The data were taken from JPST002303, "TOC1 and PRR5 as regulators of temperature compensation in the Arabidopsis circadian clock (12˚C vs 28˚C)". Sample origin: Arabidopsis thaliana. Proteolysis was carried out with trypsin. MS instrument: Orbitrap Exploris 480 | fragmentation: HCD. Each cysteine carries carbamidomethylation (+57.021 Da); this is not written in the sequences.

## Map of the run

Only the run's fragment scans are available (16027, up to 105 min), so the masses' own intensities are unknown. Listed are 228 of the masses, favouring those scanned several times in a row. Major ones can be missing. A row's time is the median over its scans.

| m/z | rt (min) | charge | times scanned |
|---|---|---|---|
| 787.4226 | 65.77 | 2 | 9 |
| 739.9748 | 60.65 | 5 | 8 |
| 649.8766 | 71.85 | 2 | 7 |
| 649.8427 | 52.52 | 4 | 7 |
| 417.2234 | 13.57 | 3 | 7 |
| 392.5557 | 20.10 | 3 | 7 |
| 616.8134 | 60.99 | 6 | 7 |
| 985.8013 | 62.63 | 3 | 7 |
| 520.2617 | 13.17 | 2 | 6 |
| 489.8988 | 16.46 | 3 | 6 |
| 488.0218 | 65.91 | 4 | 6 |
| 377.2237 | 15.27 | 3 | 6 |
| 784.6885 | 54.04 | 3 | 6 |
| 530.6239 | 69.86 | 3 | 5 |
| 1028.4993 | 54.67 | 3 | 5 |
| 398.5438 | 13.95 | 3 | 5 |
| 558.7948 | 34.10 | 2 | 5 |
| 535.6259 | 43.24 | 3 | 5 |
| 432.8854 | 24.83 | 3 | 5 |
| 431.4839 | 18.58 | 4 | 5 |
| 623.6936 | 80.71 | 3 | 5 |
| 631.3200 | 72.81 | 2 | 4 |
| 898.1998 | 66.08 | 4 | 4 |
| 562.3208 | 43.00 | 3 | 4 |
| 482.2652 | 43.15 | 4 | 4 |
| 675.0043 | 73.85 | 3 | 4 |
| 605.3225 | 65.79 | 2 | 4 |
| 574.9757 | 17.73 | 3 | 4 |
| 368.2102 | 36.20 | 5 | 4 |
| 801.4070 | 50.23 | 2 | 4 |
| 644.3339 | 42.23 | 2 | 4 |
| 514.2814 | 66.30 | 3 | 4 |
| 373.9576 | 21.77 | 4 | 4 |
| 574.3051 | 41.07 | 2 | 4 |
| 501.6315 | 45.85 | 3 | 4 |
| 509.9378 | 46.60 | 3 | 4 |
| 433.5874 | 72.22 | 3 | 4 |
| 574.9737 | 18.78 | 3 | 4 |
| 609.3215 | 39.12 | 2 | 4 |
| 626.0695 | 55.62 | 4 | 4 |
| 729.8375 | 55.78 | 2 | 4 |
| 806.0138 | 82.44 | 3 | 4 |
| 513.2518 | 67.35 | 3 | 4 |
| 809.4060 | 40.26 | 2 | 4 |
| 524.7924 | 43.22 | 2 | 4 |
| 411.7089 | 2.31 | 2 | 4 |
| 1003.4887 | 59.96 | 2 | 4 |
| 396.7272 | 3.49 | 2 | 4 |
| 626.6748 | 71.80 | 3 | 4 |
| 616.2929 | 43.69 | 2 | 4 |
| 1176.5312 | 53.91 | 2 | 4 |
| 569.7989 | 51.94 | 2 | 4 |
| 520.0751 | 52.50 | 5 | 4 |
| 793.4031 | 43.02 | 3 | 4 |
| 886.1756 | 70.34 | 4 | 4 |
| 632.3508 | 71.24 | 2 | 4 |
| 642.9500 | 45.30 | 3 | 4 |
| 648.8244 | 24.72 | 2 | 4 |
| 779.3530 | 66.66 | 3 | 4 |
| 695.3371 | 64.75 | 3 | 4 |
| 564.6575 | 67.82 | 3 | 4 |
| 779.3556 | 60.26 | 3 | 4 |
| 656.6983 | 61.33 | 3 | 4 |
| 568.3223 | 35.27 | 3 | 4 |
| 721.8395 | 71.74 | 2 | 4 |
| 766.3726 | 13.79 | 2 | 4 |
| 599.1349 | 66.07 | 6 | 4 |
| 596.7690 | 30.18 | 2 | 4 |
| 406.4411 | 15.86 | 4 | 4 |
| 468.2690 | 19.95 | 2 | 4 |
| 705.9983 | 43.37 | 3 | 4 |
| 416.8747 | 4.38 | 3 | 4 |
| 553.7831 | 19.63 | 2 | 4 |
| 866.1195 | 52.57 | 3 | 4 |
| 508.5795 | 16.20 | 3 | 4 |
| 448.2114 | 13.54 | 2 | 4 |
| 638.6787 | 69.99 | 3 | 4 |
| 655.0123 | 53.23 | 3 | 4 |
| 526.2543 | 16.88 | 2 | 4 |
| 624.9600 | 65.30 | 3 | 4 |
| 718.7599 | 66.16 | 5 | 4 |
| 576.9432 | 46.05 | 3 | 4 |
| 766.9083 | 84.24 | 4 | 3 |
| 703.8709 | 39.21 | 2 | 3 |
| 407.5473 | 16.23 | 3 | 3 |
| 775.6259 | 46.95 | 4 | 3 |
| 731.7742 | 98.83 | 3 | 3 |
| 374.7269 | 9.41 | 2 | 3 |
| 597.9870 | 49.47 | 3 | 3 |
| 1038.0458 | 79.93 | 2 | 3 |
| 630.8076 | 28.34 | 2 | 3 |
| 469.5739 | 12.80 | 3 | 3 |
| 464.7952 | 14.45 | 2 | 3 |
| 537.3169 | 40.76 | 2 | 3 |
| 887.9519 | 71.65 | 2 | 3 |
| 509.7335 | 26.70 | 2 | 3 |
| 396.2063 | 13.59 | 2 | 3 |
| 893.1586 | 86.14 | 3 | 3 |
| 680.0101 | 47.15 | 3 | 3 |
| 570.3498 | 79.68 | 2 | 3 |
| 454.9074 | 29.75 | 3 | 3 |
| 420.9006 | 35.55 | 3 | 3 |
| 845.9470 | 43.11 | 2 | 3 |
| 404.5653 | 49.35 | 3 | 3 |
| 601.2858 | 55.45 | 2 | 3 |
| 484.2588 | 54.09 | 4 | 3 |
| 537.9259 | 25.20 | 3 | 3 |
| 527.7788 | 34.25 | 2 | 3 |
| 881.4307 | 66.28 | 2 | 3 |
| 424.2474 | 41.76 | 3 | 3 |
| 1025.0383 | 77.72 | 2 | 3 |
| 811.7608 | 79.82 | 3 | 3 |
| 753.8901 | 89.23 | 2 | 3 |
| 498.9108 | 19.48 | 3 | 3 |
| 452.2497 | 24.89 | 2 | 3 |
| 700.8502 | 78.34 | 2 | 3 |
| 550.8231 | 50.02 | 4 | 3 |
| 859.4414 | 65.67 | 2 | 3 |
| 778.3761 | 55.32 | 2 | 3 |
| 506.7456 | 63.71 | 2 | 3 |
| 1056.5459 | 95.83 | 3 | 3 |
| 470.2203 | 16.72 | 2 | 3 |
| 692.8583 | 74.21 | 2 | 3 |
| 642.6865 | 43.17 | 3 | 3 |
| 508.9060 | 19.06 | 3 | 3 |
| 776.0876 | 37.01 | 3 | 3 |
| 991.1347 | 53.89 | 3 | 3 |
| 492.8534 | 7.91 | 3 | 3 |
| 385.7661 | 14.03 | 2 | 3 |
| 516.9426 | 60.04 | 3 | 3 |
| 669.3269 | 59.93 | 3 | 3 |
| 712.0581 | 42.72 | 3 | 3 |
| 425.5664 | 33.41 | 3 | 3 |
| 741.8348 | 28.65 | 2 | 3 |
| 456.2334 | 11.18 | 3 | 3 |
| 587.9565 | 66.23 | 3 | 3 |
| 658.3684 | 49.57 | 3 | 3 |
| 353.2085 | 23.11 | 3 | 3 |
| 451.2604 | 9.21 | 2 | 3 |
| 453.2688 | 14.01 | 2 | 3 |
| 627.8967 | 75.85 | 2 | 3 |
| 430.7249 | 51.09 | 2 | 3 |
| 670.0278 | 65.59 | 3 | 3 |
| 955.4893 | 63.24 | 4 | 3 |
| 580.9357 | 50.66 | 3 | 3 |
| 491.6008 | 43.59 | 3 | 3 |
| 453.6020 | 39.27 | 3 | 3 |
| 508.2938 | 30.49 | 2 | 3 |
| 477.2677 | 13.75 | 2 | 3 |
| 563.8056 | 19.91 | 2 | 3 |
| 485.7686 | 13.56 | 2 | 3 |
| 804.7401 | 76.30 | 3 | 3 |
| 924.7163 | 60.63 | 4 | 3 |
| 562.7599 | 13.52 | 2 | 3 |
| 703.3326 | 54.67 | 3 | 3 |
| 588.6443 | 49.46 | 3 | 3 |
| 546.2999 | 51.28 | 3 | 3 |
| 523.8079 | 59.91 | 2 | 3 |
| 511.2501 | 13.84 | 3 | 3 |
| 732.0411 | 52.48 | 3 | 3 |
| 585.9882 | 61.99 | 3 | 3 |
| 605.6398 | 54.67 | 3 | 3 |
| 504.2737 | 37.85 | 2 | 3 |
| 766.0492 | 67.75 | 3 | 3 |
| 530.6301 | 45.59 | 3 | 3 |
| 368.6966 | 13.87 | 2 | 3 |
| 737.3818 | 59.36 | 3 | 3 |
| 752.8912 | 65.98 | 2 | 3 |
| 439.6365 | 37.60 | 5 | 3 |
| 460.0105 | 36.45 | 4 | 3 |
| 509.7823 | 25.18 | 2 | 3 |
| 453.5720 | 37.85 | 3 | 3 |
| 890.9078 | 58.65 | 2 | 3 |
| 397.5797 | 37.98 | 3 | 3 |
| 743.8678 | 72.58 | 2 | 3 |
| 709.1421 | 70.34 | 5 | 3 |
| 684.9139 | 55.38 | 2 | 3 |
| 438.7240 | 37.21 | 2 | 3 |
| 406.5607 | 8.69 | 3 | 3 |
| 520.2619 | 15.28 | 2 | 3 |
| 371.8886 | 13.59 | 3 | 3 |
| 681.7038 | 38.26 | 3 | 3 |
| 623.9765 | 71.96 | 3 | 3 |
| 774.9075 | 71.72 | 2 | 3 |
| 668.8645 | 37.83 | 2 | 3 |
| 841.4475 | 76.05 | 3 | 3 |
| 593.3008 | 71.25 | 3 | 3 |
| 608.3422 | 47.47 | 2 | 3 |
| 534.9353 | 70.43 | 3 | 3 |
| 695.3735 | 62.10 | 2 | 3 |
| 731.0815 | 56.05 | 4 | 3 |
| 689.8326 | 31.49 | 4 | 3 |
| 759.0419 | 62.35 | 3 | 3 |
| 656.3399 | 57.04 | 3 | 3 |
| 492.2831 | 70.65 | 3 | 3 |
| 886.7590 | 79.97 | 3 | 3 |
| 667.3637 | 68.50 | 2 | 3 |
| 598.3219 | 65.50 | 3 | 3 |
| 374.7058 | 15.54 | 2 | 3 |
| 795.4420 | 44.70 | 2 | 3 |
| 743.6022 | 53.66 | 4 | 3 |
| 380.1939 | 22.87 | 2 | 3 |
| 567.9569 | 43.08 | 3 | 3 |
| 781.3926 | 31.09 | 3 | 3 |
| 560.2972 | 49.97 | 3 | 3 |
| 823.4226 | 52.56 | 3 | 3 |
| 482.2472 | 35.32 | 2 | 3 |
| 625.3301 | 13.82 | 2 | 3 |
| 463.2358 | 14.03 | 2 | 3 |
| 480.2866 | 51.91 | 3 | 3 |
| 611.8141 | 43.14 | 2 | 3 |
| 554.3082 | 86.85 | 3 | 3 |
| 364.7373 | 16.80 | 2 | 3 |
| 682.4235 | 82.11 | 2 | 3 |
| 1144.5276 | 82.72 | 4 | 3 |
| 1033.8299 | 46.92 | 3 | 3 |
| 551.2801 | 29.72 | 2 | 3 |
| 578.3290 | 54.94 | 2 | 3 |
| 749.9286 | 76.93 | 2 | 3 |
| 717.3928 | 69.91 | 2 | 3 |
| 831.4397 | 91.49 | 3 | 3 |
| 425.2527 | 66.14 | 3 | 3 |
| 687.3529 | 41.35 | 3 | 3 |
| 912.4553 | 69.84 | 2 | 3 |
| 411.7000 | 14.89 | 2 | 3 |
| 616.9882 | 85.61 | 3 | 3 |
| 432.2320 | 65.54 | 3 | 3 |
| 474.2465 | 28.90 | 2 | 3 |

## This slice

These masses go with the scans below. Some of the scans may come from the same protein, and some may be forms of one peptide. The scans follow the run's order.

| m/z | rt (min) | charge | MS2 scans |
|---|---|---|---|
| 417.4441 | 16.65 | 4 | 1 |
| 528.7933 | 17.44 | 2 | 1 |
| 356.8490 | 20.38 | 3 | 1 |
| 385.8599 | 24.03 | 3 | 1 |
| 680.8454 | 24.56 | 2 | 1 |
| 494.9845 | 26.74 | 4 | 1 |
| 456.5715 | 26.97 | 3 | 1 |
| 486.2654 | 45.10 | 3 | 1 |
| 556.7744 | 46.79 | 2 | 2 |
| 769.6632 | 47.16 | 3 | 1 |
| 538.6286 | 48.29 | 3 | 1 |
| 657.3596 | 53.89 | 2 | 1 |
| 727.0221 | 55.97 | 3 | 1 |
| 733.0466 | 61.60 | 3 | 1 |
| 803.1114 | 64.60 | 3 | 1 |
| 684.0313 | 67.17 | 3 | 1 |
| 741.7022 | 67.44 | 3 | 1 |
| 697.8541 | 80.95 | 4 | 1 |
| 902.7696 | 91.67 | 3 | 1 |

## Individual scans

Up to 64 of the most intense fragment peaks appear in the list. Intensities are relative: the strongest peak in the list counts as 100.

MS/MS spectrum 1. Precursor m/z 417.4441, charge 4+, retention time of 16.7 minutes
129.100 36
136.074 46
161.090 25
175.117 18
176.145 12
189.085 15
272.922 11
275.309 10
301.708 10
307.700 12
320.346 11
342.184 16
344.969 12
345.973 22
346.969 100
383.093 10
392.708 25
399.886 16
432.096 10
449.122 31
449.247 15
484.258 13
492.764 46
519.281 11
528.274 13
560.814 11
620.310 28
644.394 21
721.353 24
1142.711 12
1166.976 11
Candidates: {"CQCYASLTTHGGRR": 0.90}
From: Gibberellin-regulated protein 1 (GASA1, P46689)
What each peak is:
- 136.074: imm Y
- 175.117: y1
- 342.184: y6^2
- 392.708: y7^2
- 432.096: b3-17
- 449.122: b3
- 449.247: y8^2
- 492.764: y9^2
- 519.281: y10-18^2

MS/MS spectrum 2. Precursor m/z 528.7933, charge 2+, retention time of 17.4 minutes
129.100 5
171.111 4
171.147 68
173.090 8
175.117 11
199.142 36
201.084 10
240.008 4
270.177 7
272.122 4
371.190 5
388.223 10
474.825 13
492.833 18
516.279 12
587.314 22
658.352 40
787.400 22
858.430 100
Candidates: {"VVAEAAQAAAR": 0.99}
From: Nodulin-related protein 2 (At1g13930, Q9XI93)
What each peak is:
- 171.111: VA internal
- 171.147: a2
- 173.090: AE-28 internal
- 175.117: y1
- 199.142: b2
- 201.084: AE internal
- 270.177: b3
- 272.122: AEA internal
- 388.223: y4
- 516.279: y5
- 587.314: y6
- 658.352: y7
- 787.400: y8
- 858.430: y9

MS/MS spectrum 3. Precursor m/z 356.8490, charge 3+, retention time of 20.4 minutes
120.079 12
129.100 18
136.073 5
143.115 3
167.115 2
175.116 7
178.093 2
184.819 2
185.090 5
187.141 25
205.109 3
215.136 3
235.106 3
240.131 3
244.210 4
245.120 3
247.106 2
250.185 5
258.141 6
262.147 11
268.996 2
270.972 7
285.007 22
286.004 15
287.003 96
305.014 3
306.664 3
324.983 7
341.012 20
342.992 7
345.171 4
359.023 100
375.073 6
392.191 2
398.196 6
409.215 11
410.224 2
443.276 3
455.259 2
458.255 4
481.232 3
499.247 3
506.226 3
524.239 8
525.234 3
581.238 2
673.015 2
Candidates: {"KESLSDFSR": 0.99}
From: Protease Do-like 2, chloroplastic (DEGP2, O82261)
What each peak is:
- 120.079: imm F
- 175.116: y1
- 205.109: y3^2
- 240.131: b2-18
- 245.120: y2-17
- 258.141: b2
- 262.147: y2
- 345.171: b3
- 392.191: y3-17
- 409.215: y3
- 458.255: b4
- 506.226: y4-18
- 524.239: y4

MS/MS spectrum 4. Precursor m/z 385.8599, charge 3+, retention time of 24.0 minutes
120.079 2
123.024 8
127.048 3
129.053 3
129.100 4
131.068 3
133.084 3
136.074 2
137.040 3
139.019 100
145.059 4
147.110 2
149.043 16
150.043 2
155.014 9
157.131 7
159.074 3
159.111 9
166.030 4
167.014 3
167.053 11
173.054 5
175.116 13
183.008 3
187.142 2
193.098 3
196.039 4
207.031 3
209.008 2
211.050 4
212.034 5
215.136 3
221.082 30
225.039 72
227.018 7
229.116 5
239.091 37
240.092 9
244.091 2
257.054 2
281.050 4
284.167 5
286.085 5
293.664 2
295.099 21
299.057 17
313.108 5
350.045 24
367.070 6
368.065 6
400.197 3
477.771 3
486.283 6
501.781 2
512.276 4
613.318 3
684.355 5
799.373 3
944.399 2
Candidates: {"DGAIDATIDHK": 0.90}
From: 26S proteasome non-ATPase regulatory subunit 3 homolog A (RPN3A, Q9LNU4) (or a close relative)
What each peak is:
- 129.100: y1-18
- 145.059: a2
- 147.110: y1
- 173.054: b2
- 244.091: b3
- 284.167: y2
- 400.197: y7^2
- 512.276: y4
- 613.318: y5
- 684.355: y6
- 799.373: y7

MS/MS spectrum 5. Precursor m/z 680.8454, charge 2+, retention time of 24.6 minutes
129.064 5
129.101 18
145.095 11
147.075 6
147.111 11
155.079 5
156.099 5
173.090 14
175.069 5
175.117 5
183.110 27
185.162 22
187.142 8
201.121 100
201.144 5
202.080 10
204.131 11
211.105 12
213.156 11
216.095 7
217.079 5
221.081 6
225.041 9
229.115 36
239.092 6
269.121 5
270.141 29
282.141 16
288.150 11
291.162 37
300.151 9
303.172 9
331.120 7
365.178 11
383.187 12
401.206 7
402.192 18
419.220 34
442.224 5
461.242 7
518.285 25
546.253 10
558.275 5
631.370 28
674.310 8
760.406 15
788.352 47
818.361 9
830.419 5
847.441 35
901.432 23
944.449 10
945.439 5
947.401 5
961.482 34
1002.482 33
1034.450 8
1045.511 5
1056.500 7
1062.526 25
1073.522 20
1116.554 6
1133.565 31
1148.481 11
Candidates: {"SSLATLNQNEQR": 0.99}
From: hypothetical protein (AT9943_LOCUS5587, A0A7G2E669)
What each peak is:
- 147.075: a2
- 175.069: b2
- 175.117: y1
- 270.141: b3-18
- 288.150: b3
- 303.172: y2
- 442.224: b5-18
- 546.253: y4
- 674.310: y5
- 788.352: y6
- 901.432: y7
- 1002.482: y8
- 1056.500: y9-17
- 1073.522: y9

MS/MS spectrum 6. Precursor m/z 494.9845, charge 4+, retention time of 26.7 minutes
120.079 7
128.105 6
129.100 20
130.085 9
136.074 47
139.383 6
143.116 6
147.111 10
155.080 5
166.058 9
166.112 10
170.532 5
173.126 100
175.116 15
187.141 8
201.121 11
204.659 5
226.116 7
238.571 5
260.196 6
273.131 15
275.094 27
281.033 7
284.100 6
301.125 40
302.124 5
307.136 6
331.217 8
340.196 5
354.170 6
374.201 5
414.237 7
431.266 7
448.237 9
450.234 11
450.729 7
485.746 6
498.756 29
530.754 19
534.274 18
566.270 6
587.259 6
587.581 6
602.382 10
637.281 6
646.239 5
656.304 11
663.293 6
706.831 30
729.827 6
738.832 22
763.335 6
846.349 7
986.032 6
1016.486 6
Candidates: {"SLYHTEDAPQEM[Oxidation]VERR": 0.90}
From: Eukaryotic translation initiation factor 3 subunit E (TIF3E1, Q9C5Z3)
What each peak is:
- 136.074: imm Y
- 166.112: y2^2
- 173.126: a2
- 175.116: y1
- 201.121: b2
- 331.217: y2
- 354.170: y8^3
- 498.756: y8-64^2
- 530.754: y8^2
- 534.274: y9-64^2
- 566.270: y9^2
- 706.831: y12-64^2
- 729.827: y12-18^2
- 738.832: y12^2
- 846.349: b7

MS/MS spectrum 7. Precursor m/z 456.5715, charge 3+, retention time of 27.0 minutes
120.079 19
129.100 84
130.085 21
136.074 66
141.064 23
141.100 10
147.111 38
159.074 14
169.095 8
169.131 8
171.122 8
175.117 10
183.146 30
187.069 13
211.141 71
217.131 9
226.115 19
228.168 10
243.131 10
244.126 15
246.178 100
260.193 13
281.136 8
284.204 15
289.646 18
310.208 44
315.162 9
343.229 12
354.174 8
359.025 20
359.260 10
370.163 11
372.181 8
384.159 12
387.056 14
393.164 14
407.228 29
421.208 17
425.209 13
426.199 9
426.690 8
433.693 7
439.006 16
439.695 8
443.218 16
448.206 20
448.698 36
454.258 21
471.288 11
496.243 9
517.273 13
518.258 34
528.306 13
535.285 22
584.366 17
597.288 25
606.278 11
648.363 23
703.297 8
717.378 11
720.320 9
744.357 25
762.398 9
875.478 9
Candidates: {"ADKQYNLQM[Oxidation]LK": 0.99}
From: Eukaryotic translation initiation factor 3 subunit E (TIF3E1, Q9C5Z3)
What each peak is:
- 129.100: y1-18
- 130.085: y1-17
- 136.074: imm Y
- 147.111: y1
- 159.074: a2
- 187.069: b2
- 260.193: y2
- 315.162: b3
- 343.229: y3-64
- 372.181: DKQ internal
- 407.228: y3
- 425.209: b4-18
- 426.199: b4-17
- 443.218: b4
- 471.288: y4-64
- 517.273: y4-18
- 518.258: y4-17
- 535.285: y4
- 584.366: y5-64
- 606.278: b5
- 648.363: y5
- 703.297: b6-17
- 720.320: b6
- 762.398: y6

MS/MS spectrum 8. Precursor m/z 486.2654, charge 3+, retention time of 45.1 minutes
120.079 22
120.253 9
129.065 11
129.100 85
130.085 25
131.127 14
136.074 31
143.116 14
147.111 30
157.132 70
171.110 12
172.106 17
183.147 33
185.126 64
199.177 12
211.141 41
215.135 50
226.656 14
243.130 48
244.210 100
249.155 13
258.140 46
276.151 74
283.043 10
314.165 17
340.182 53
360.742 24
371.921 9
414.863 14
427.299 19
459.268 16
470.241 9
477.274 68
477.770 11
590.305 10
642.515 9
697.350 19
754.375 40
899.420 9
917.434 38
Candidates: {"LALELYGPHTSQK": 0.90}
From: hypothetical protein (AT9943_LOCUS5587, A0A7G2E669)
What each peak is:
- 129.100: y1-18
- 130.085: y1-17
- 136.074: imm Y
- 147.111: y1
- 157.132: a2
- 185.126: b2
- 258.140: y2-17
- 314.165: ALE internal
- 697.350: y6
- 754.375: y7
- 899.420: y8-18
- 917.434: y8

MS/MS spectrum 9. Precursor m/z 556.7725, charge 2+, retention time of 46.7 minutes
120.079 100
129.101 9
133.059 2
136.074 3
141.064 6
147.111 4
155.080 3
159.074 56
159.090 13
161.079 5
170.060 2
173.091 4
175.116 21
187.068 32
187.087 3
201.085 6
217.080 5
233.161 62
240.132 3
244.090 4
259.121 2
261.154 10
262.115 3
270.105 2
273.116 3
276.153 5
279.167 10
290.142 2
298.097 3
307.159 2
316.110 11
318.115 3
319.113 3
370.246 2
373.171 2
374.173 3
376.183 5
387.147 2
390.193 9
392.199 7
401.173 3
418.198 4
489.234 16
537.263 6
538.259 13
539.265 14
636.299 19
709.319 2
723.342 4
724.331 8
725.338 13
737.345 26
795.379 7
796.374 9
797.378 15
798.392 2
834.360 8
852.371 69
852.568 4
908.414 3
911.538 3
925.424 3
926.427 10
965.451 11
Candidates: {"FLDTFAQDR": 0.99}
From: 26S proteasome non-ATPase regulatory subunit 3 homolog A (RPN3A, Q9LNU4)
What each peak is:
- 120.079: imm F
- 175.116: y1
- 217.080: DT internal
- 233.161: a2
- 244.090: QD internal
- 261.154: b2
- 273.116: y2-17
- 290.142: y2
- 376.183: b3
- 401.173: y3-17
- 418.198: y3
- 489.234: y4
- 636.299: y5
- 737.345: y6
- 834.360: y7-18
- 852.371: y7
- 965.451: y8

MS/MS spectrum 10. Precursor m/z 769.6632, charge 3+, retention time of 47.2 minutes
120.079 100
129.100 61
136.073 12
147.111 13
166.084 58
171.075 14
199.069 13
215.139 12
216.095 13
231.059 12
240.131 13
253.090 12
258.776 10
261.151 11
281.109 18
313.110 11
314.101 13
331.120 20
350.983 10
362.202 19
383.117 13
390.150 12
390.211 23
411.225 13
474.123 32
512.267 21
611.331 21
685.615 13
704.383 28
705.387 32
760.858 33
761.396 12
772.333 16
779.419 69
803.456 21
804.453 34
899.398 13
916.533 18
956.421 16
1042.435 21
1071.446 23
Candidates: {"KQQEEELAKHMAEEDDDDF": 0.60, "another sequence or form": 0.40}
From: 26S proteasome non-ATPase regulatory subunit 3 homolog A (RPN3A, Q9LNU4), if the peptide is right
What each peak is:
- 120.079: b2-18^2
- 166.084: y1
- 240.131: b2-17
- 281.109: y2
- 772.333: b6
- 956.421: b16^2
- 1071.446: b18^2
Another precursor seems to contribute: QSDCMIVAGTLTNK, 2+, precursor 769.37. Ions: y1 147.111, b2 216.095, y2 261.151, b3 331.120, y7 704.383, y8 803.456, y9 916.533

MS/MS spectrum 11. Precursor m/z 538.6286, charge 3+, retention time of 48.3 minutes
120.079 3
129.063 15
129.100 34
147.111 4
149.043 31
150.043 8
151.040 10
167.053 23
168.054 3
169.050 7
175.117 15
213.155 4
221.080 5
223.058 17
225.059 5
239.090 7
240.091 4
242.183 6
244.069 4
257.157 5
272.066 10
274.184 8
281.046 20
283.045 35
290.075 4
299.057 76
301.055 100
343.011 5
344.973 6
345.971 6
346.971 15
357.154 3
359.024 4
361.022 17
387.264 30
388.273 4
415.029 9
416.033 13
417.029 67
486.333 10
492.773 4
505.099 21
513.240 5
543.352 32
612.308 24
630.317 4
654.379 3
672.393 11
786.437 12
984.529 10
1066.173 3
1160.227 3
Candidates: {"ECLKVPTNEGVLVR": 0.99}
From: Protease Do-like 2, chloroplastic (DEGP2, O82261)
What each peak is:
- 175.117: y1
- 257.157: y2-17
- 272.066: b2-18
- 274.184: y2
- 290.075: b2
- 387.264: y3
- 486.333: y4
- 492.773: y9^2
- 513.240: b4-18
- 543.352: y5
- 612.308: b5-18
- 630.317: b5
- 654.379: y12-17^2
- 672.393: y6
- 786.437: y7
- 984.529: y9

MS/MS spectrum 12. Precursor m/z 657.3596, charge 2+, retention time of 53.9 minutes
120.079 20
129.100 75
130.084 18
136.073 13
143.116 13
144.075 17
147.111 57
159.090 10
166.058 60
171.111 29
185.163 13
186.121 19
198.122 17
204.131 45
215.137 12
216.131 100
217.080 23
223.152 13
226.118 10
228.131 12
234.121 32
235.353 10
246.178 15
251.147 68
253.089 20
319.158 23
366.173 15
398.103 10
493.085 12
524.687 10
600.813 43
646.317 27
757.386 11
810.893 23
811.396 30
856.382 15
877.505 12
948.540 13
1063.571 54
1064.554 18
Candidates: {"IHDASFLNAVVK": 0.90}
From: Protease Do-like 2, chloroplastic (DEGP2, O82261)
What each peak is:
- 120.079: imm F
- 129.100: y1-18
- 130.084: y1-17
- 147.111: y1
- 223.152: a2
- 246.178: y2
- 251.147: b2
- 366.173: b3
- 600.813: y11^2
- 877.505: y8
- 948.540: y9
- 1063.571: y10

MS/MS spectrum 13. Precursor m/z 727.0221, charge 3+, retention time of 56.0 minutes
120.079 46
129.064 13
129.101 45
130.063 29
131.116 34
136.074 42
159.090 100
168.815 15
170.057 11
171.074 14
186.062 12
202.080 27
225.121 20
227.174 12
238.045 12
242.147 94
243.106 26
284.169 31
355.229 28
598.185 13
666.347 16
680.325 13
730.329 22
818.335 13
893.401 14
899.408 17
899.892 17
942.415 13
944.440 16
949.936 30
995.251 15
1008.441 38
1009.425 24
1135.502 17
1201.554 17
Candidates: {"IQLLNQTNM[Oxidation]VDYAM[Oxidation]DIHK": 0.90}
From: Eukaryotic translation initiation factor 3 subunit E (TIF3E1, Q9C5Z3)
What each peak is:
- 129.101: y1-18
- 136.074: imm Y
- 225.121: b2-17
- 242.147: b2
- 284.169: y2
- 355.229: b3
- 666.347: y6-64
- 893.401: y7
- 944.440: y8-64
- 1008.441: y8

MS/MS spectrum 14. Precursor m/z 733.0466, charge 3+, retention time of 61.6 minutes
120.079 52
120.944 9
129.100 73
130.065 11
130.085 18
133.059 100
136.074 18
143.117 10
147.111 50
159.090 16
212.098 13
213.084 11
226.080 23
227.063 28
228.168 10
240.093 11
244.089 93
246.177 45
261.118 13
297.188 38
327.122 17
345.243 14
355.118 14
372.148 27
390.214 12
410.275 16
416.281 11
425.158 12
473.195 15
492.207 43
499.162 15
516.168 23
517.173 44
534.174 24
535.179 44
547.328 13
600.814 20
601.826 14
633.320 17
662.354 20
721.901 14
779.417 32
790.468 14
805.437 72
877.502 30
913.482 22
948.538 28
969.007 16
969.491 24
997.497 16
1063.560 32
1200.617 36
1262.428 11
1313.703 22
Compared with scan 12, the neutral mass is about 883.41 Da heavier. Shared peaks include that scan's y1, y2, y8, y9, y10 and y11^2.
Candidates: {"DQQTDPAKIHDASFLNAVVK": 0.99}
From: Protease Do-like 2, chloroplastic (DEGP2, O82261)
What each peak is:
- 120.079: imm F
- 129.100: y1-18
- 130.085: y1-17
- 147.111: y1
- 213.084: DP internal
- 226.080: b2-18
- 227.063: b2-17
- 228.168: y2-18
- 244.089: b2
- 246.177: y2
- 297.188: PAK internal
- 345.243: y3
- 355.118: b3-17
- 372.148: b3
- 416.281: y4
- 473.195: b4
- 547.328: PAKIH internal
- 600.814: y11^2
- 662.354: PAKIHD internal
- 790.468: y7
- 805.437: y15^2
- 877.502: y8
- 913.482: y17^2
- 948.538: y9
- 969.007: y18-17^2
- 1063.560: y10
- 1200.617: y11
- 1313.703: y12

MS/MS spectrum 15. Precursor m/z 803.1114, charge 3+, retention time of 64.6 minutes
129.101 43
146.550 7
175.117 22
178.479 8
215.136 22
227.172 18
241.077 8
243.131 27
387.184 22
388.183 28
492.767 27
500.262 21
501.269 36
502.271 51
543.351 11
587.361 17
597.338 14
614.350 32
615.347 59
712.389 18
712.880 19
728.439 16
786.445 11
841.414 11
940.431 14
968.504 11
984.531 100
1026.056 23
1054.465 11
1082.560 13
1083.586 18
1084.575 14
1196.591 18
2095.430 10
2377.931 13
Compared with scan 11, the neutral mass is about 793.45 Da heavier. Recurring here: that scan's y1, y5, y7, y9 and y9^2.
Candidates: {"LENPALRECLKVPTNEGVLVR": 0.90}
From: Protease Do-like 2, chloroplastic (DEGP2, O82261)
What each peak is:
- 175.117: y1
- 215.136: a2
- 243.131: b2
- 492.767: y9^2
- 543.351: y5
- 597.338: y11-18^2
- 712.389: b12^2
- 786.445: y7
- 984.531: y9
- 1026.056: y18^2
- 1083.586: y10
- 1196.591: b10

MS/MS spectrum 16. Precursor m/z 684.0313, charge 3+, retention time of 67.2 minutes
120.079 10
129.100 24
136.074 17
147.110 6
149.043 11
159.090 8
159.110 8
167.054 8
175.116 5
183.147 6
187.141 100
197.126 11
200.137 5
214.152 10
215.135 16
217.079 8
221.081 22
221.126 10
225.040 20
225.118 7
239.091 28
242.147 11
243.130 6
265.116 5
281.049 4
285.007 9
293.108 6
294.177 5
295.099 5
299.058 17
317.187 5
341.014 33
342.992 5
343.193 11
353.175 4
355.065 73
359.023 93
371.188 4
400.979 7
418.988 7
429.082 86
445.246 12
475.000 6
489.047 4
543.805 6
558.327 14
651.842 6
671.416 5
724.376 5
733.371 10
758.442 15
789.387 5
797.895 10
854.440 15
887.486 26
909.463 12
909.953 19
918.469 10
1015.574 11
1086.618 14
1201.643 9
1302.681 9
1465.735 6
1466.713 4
Candidates: {"TIQLEYTDAKESLLQAAR": 0.99}
From: 26S proteasome non-ATPase regulatory subunit 3 homolog A (RPN3A, Q9LNU4) (or a close relative)
What each peak is:
- 136.074: imm Y
- 175.116: y1
- 187.141: a2
- 197.126: b2-18
- 215.135: b2
- 317.187: y3
- 343.193: b3
- 353.175: QLE-18 internal
- 371.188: QLE internal
- 445.246: y4
- 543.805: y10^2
- 558.327: y5
- 651.842: y12^2
- 671.416: y6
- 724.376: y13-18^2
- 733.371: y13^2
- 758.442: y7
- 789.387: y14-17^2
- 797.895: y14^2
- 854.440: y15^2
- 887.486: y8
- 909.463: y16-18^2
- 909.953: y16-17^2
- 918.469: y16^2
- 1015.574: y9
- 1086.618: y10
- 1201.643: y11
- 1302.681: y12
- 1465.735: y13

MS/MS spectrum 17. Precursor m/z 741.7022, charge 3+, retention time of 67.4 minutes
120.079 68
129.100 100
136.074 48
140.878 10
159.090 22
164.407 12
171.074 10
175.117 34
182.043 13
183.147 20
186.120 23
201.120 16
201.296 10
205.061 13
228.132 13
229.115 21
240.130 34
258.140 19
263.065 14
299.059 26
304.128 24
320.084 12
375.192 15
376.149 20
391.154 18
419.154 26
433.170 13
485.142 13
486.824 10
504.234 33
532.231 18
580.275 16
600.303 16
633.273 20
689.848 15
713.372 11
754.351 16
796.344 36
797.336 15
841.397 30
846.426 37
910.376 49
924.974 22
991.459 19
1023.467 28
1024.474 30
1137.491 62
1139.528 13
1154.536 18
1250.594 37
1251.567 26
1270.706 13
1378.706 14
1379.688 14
Candidates: {"IDM[Oxidation]GVLAEKLNLNYEEAER": 0.99}
From: Eukaryotic translation initiation factor 3 subunit E (TIF3E1, Q9C5Z3)
What each peak is:
- 136.074: imm Y
- 175.117: y1
- 201.120: a2
- 229.115: b2
- 304.128: M[Oxidation]GV internal
- 375.192: y3
- 376.149: b3
- 419.154: DM[Oxidation]GV internal
- 433.170: b4
- 504.234: y4
- 532.231: b5
- 633.273: y5
- 689.848: y11^2
- 754.351: y12^2
- 796.344: y6
- 846.426: y14^2
- 910.376: y7
- 1023.467: y8
- 1024.474: y8 13C
- 1137.491: y9
- 1250.594: y10
- 1378.706: y11

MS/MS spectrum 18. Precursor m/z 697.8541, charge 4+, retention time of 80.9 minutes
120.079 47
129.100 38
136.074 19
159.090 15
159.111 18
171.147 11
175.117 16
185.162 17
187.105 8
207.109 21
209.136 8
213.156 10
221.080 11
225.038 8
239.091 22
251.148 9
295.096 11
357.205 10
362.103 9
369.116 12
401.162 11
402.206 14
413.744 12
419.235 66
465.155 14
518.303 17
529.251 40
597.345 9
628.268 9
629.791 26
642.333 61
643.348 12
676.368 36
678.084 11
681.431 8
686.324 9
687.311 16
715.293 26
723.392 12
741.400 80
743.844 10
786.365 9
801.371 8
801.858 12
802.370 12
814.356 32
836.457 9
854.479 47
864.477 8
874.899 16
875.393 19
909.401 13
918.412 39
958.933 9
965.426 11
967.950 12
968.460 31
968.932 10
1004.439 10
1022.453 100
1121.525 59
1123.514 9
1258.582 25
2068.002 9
Candidates: {"VLKEGDVIVSFDDLHVGCEGTVPFR": 0.99}
From: Protease Do-like 2, chloroplastic (DEGP2, O82261)
What each peak is:
- 120.079: imm F
- 159.111: VS-28 internal
- 175.117: y1
- 185.162: a2
- 187.105: VS internal
- 213.156: b2
- 251.148: LH internal
- 401.162: EGDV internal
- 402.206: y3-17
- 419.235: y3
- 465.155: SFDD internal
- 518.303: y4
- 629.791: y11^2
- 642.333: b6
- 676.368: y6
- 686.324: y12^2
- 723.392: b7-18
- 741.400: b7
- 743.844: y13^2
- 801.371: y14^2
- 854.479: b8
- 874.899: y15^2
- 875.393: y15^2 13C
- 909.401: y16-18^2
- 918.412: y16^2
- 958.933: y17-18^2
- 965.426: y8
- 967.950: y17^2
- 1004.439: y9-18
- 1022.453: y9
- 1121.525: y10
- 1258.582: y11

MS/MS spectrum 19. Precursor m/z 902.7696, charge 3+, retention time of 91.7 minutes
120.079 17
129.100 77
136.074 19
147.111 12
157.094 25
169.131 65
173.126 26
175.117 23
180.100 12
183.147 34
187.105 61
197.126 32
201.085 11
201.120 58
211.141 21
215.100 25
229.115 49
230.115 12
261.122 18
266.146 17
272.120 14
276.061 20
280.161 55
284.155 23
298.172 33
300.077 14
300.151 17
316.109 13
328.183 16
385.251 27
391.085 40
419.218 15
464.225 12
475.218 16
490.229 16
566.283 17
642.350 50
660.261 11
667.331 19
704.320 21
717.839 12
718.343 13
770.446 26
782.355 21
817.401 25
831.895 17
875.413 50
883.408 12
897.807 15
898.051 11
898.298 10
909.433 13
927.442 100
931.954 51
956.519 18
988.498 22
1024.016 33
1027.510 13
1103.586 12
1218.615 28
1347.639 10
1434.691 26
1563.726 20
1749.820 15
Candidates: {"GVDCDIALLSVESEDFWKGAEPLR": 0.99}
From: Protease Do-like 2, chloroplastic (DEGP2, O82261)
What each peak is:
- 120.079: imm F
- 129.100: a2
- 157.094: b2
- 175.117: y1
- 272.120: b3
- 300.151: DIA internal
- 385.251: y3
- 391.085: DCD internal
- 642.350: y6
- 660.261: b6
- 717.839: y12^2
- 718.343: y12^2 13C
- 770.446: y7
- 782.355: y13^2
- 831.895: y14^2
- 875.413: y15^2
- 931.954: y16^2
- 956.519: y8
- 988.498: y17^2
- 1024.016: y18^2
- 1103.586: y9
- 1218.615: y10
- 1347.639: y11
- 1434.691: y12
- 1563.726: y13
- 1749.820: y15

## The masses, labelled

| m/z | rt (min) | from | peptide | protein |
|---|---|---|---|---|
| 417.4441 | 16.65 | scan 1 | CQCYASLTTHGGRR | GASA1 |
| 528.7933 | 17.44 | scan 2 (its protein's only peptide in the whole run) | VVAEAAQAAAR | At1g13930 (rests on one peptide) |
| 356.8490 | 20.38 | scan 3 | KESLSDFSR | DEGP2 |
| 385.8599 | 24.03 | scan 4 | DGAIDATIDHK | RPN3A (or a close relative) |
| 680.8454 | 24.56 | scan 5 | SSLATLNQNEQR | hypothetical protein (A0A7G2E669) |
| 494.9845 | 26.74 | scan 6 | SLYHTEDAPQEM[Oxidation]VERR | TIF3E1 |
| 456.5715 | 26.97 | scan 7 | ADKQYNLQM[Oxidation]LK | TIF3E1 |
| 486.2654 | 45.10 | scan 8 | LALELYGPHTSQK | hypothetical protein (A0A7G2E669) |
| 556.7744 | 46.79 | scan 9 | FLDTFAQDR | RPN3A |
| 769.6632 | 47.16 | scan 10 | KQQEEELAKHMAEEDDDDF (uncertain) | RPN3A, if the peptide is right |
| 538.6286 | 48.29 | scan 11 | ECLKVPTNEGVLVR | DEGP2 |
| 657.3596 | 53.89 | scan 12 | IHDASFLNAVVK | DEGP2 |
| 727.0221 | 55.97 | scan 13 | IQLLNQTNM[Oxidation]VDYAM[Oxidation]DIHK | TIF3E1 |
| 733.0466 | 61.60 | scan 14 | DQQTDPAKIHDASFLNAVVK | DEGP2 |
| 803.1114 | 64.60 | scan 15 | LENPALRECLKVPTNEGVLVR | DEGP2 |
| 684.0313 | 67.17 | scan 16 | TIQLEYTDAKESLLQAAR | RPN3A (or a close relative) |
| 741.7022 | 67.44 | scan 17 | IDM[Oxidation]GVLAEKLNLNYEEAER | TIF3E1 |
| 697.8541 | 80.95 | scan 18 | VLKEGDVIVSFDDLHVGCEGTVPFR | DEGP2 |
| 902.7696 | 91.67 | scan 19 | GVDCDIALLSVESEDFWKGAEPLR | DEGP2 |

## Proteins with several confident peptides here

- Scans 3, 11, 12, 14, 15, 18 and 19: 7 peptides of Protease Do-like 2, chloroplastic (DEGP2, O82261). These scans cover residues 92-120, 186-209, 330-350 and 361-385 of its 607 residues.
- Scans 4, 9 and 16: 3 peptides of 26S proteasome non-ATPase regulatory subunit 3 homolog A (RPN3A, Q9LNU4). These scans cover residues 251-268, 335-343 and 400-410 of its 488 residues. 2 of the peptides could also come from a close relative. Scan 10 may belong here too.
- Scans 5 and 8: 2 peptides of hypothetical protein (AT9943_LOCUS5587, A0A7G2E669). These scans cover residues 244-255 and 308-320 of its 658 residues.
- Scans 6, 7, 13 and 17: 4 peptides of Eukaryotic translation initiation factor 3 subunit E (TIF3E1, Q9C5Z3). These scans cover residues 46-79, 111-121 and 360-378 of its 441 residues.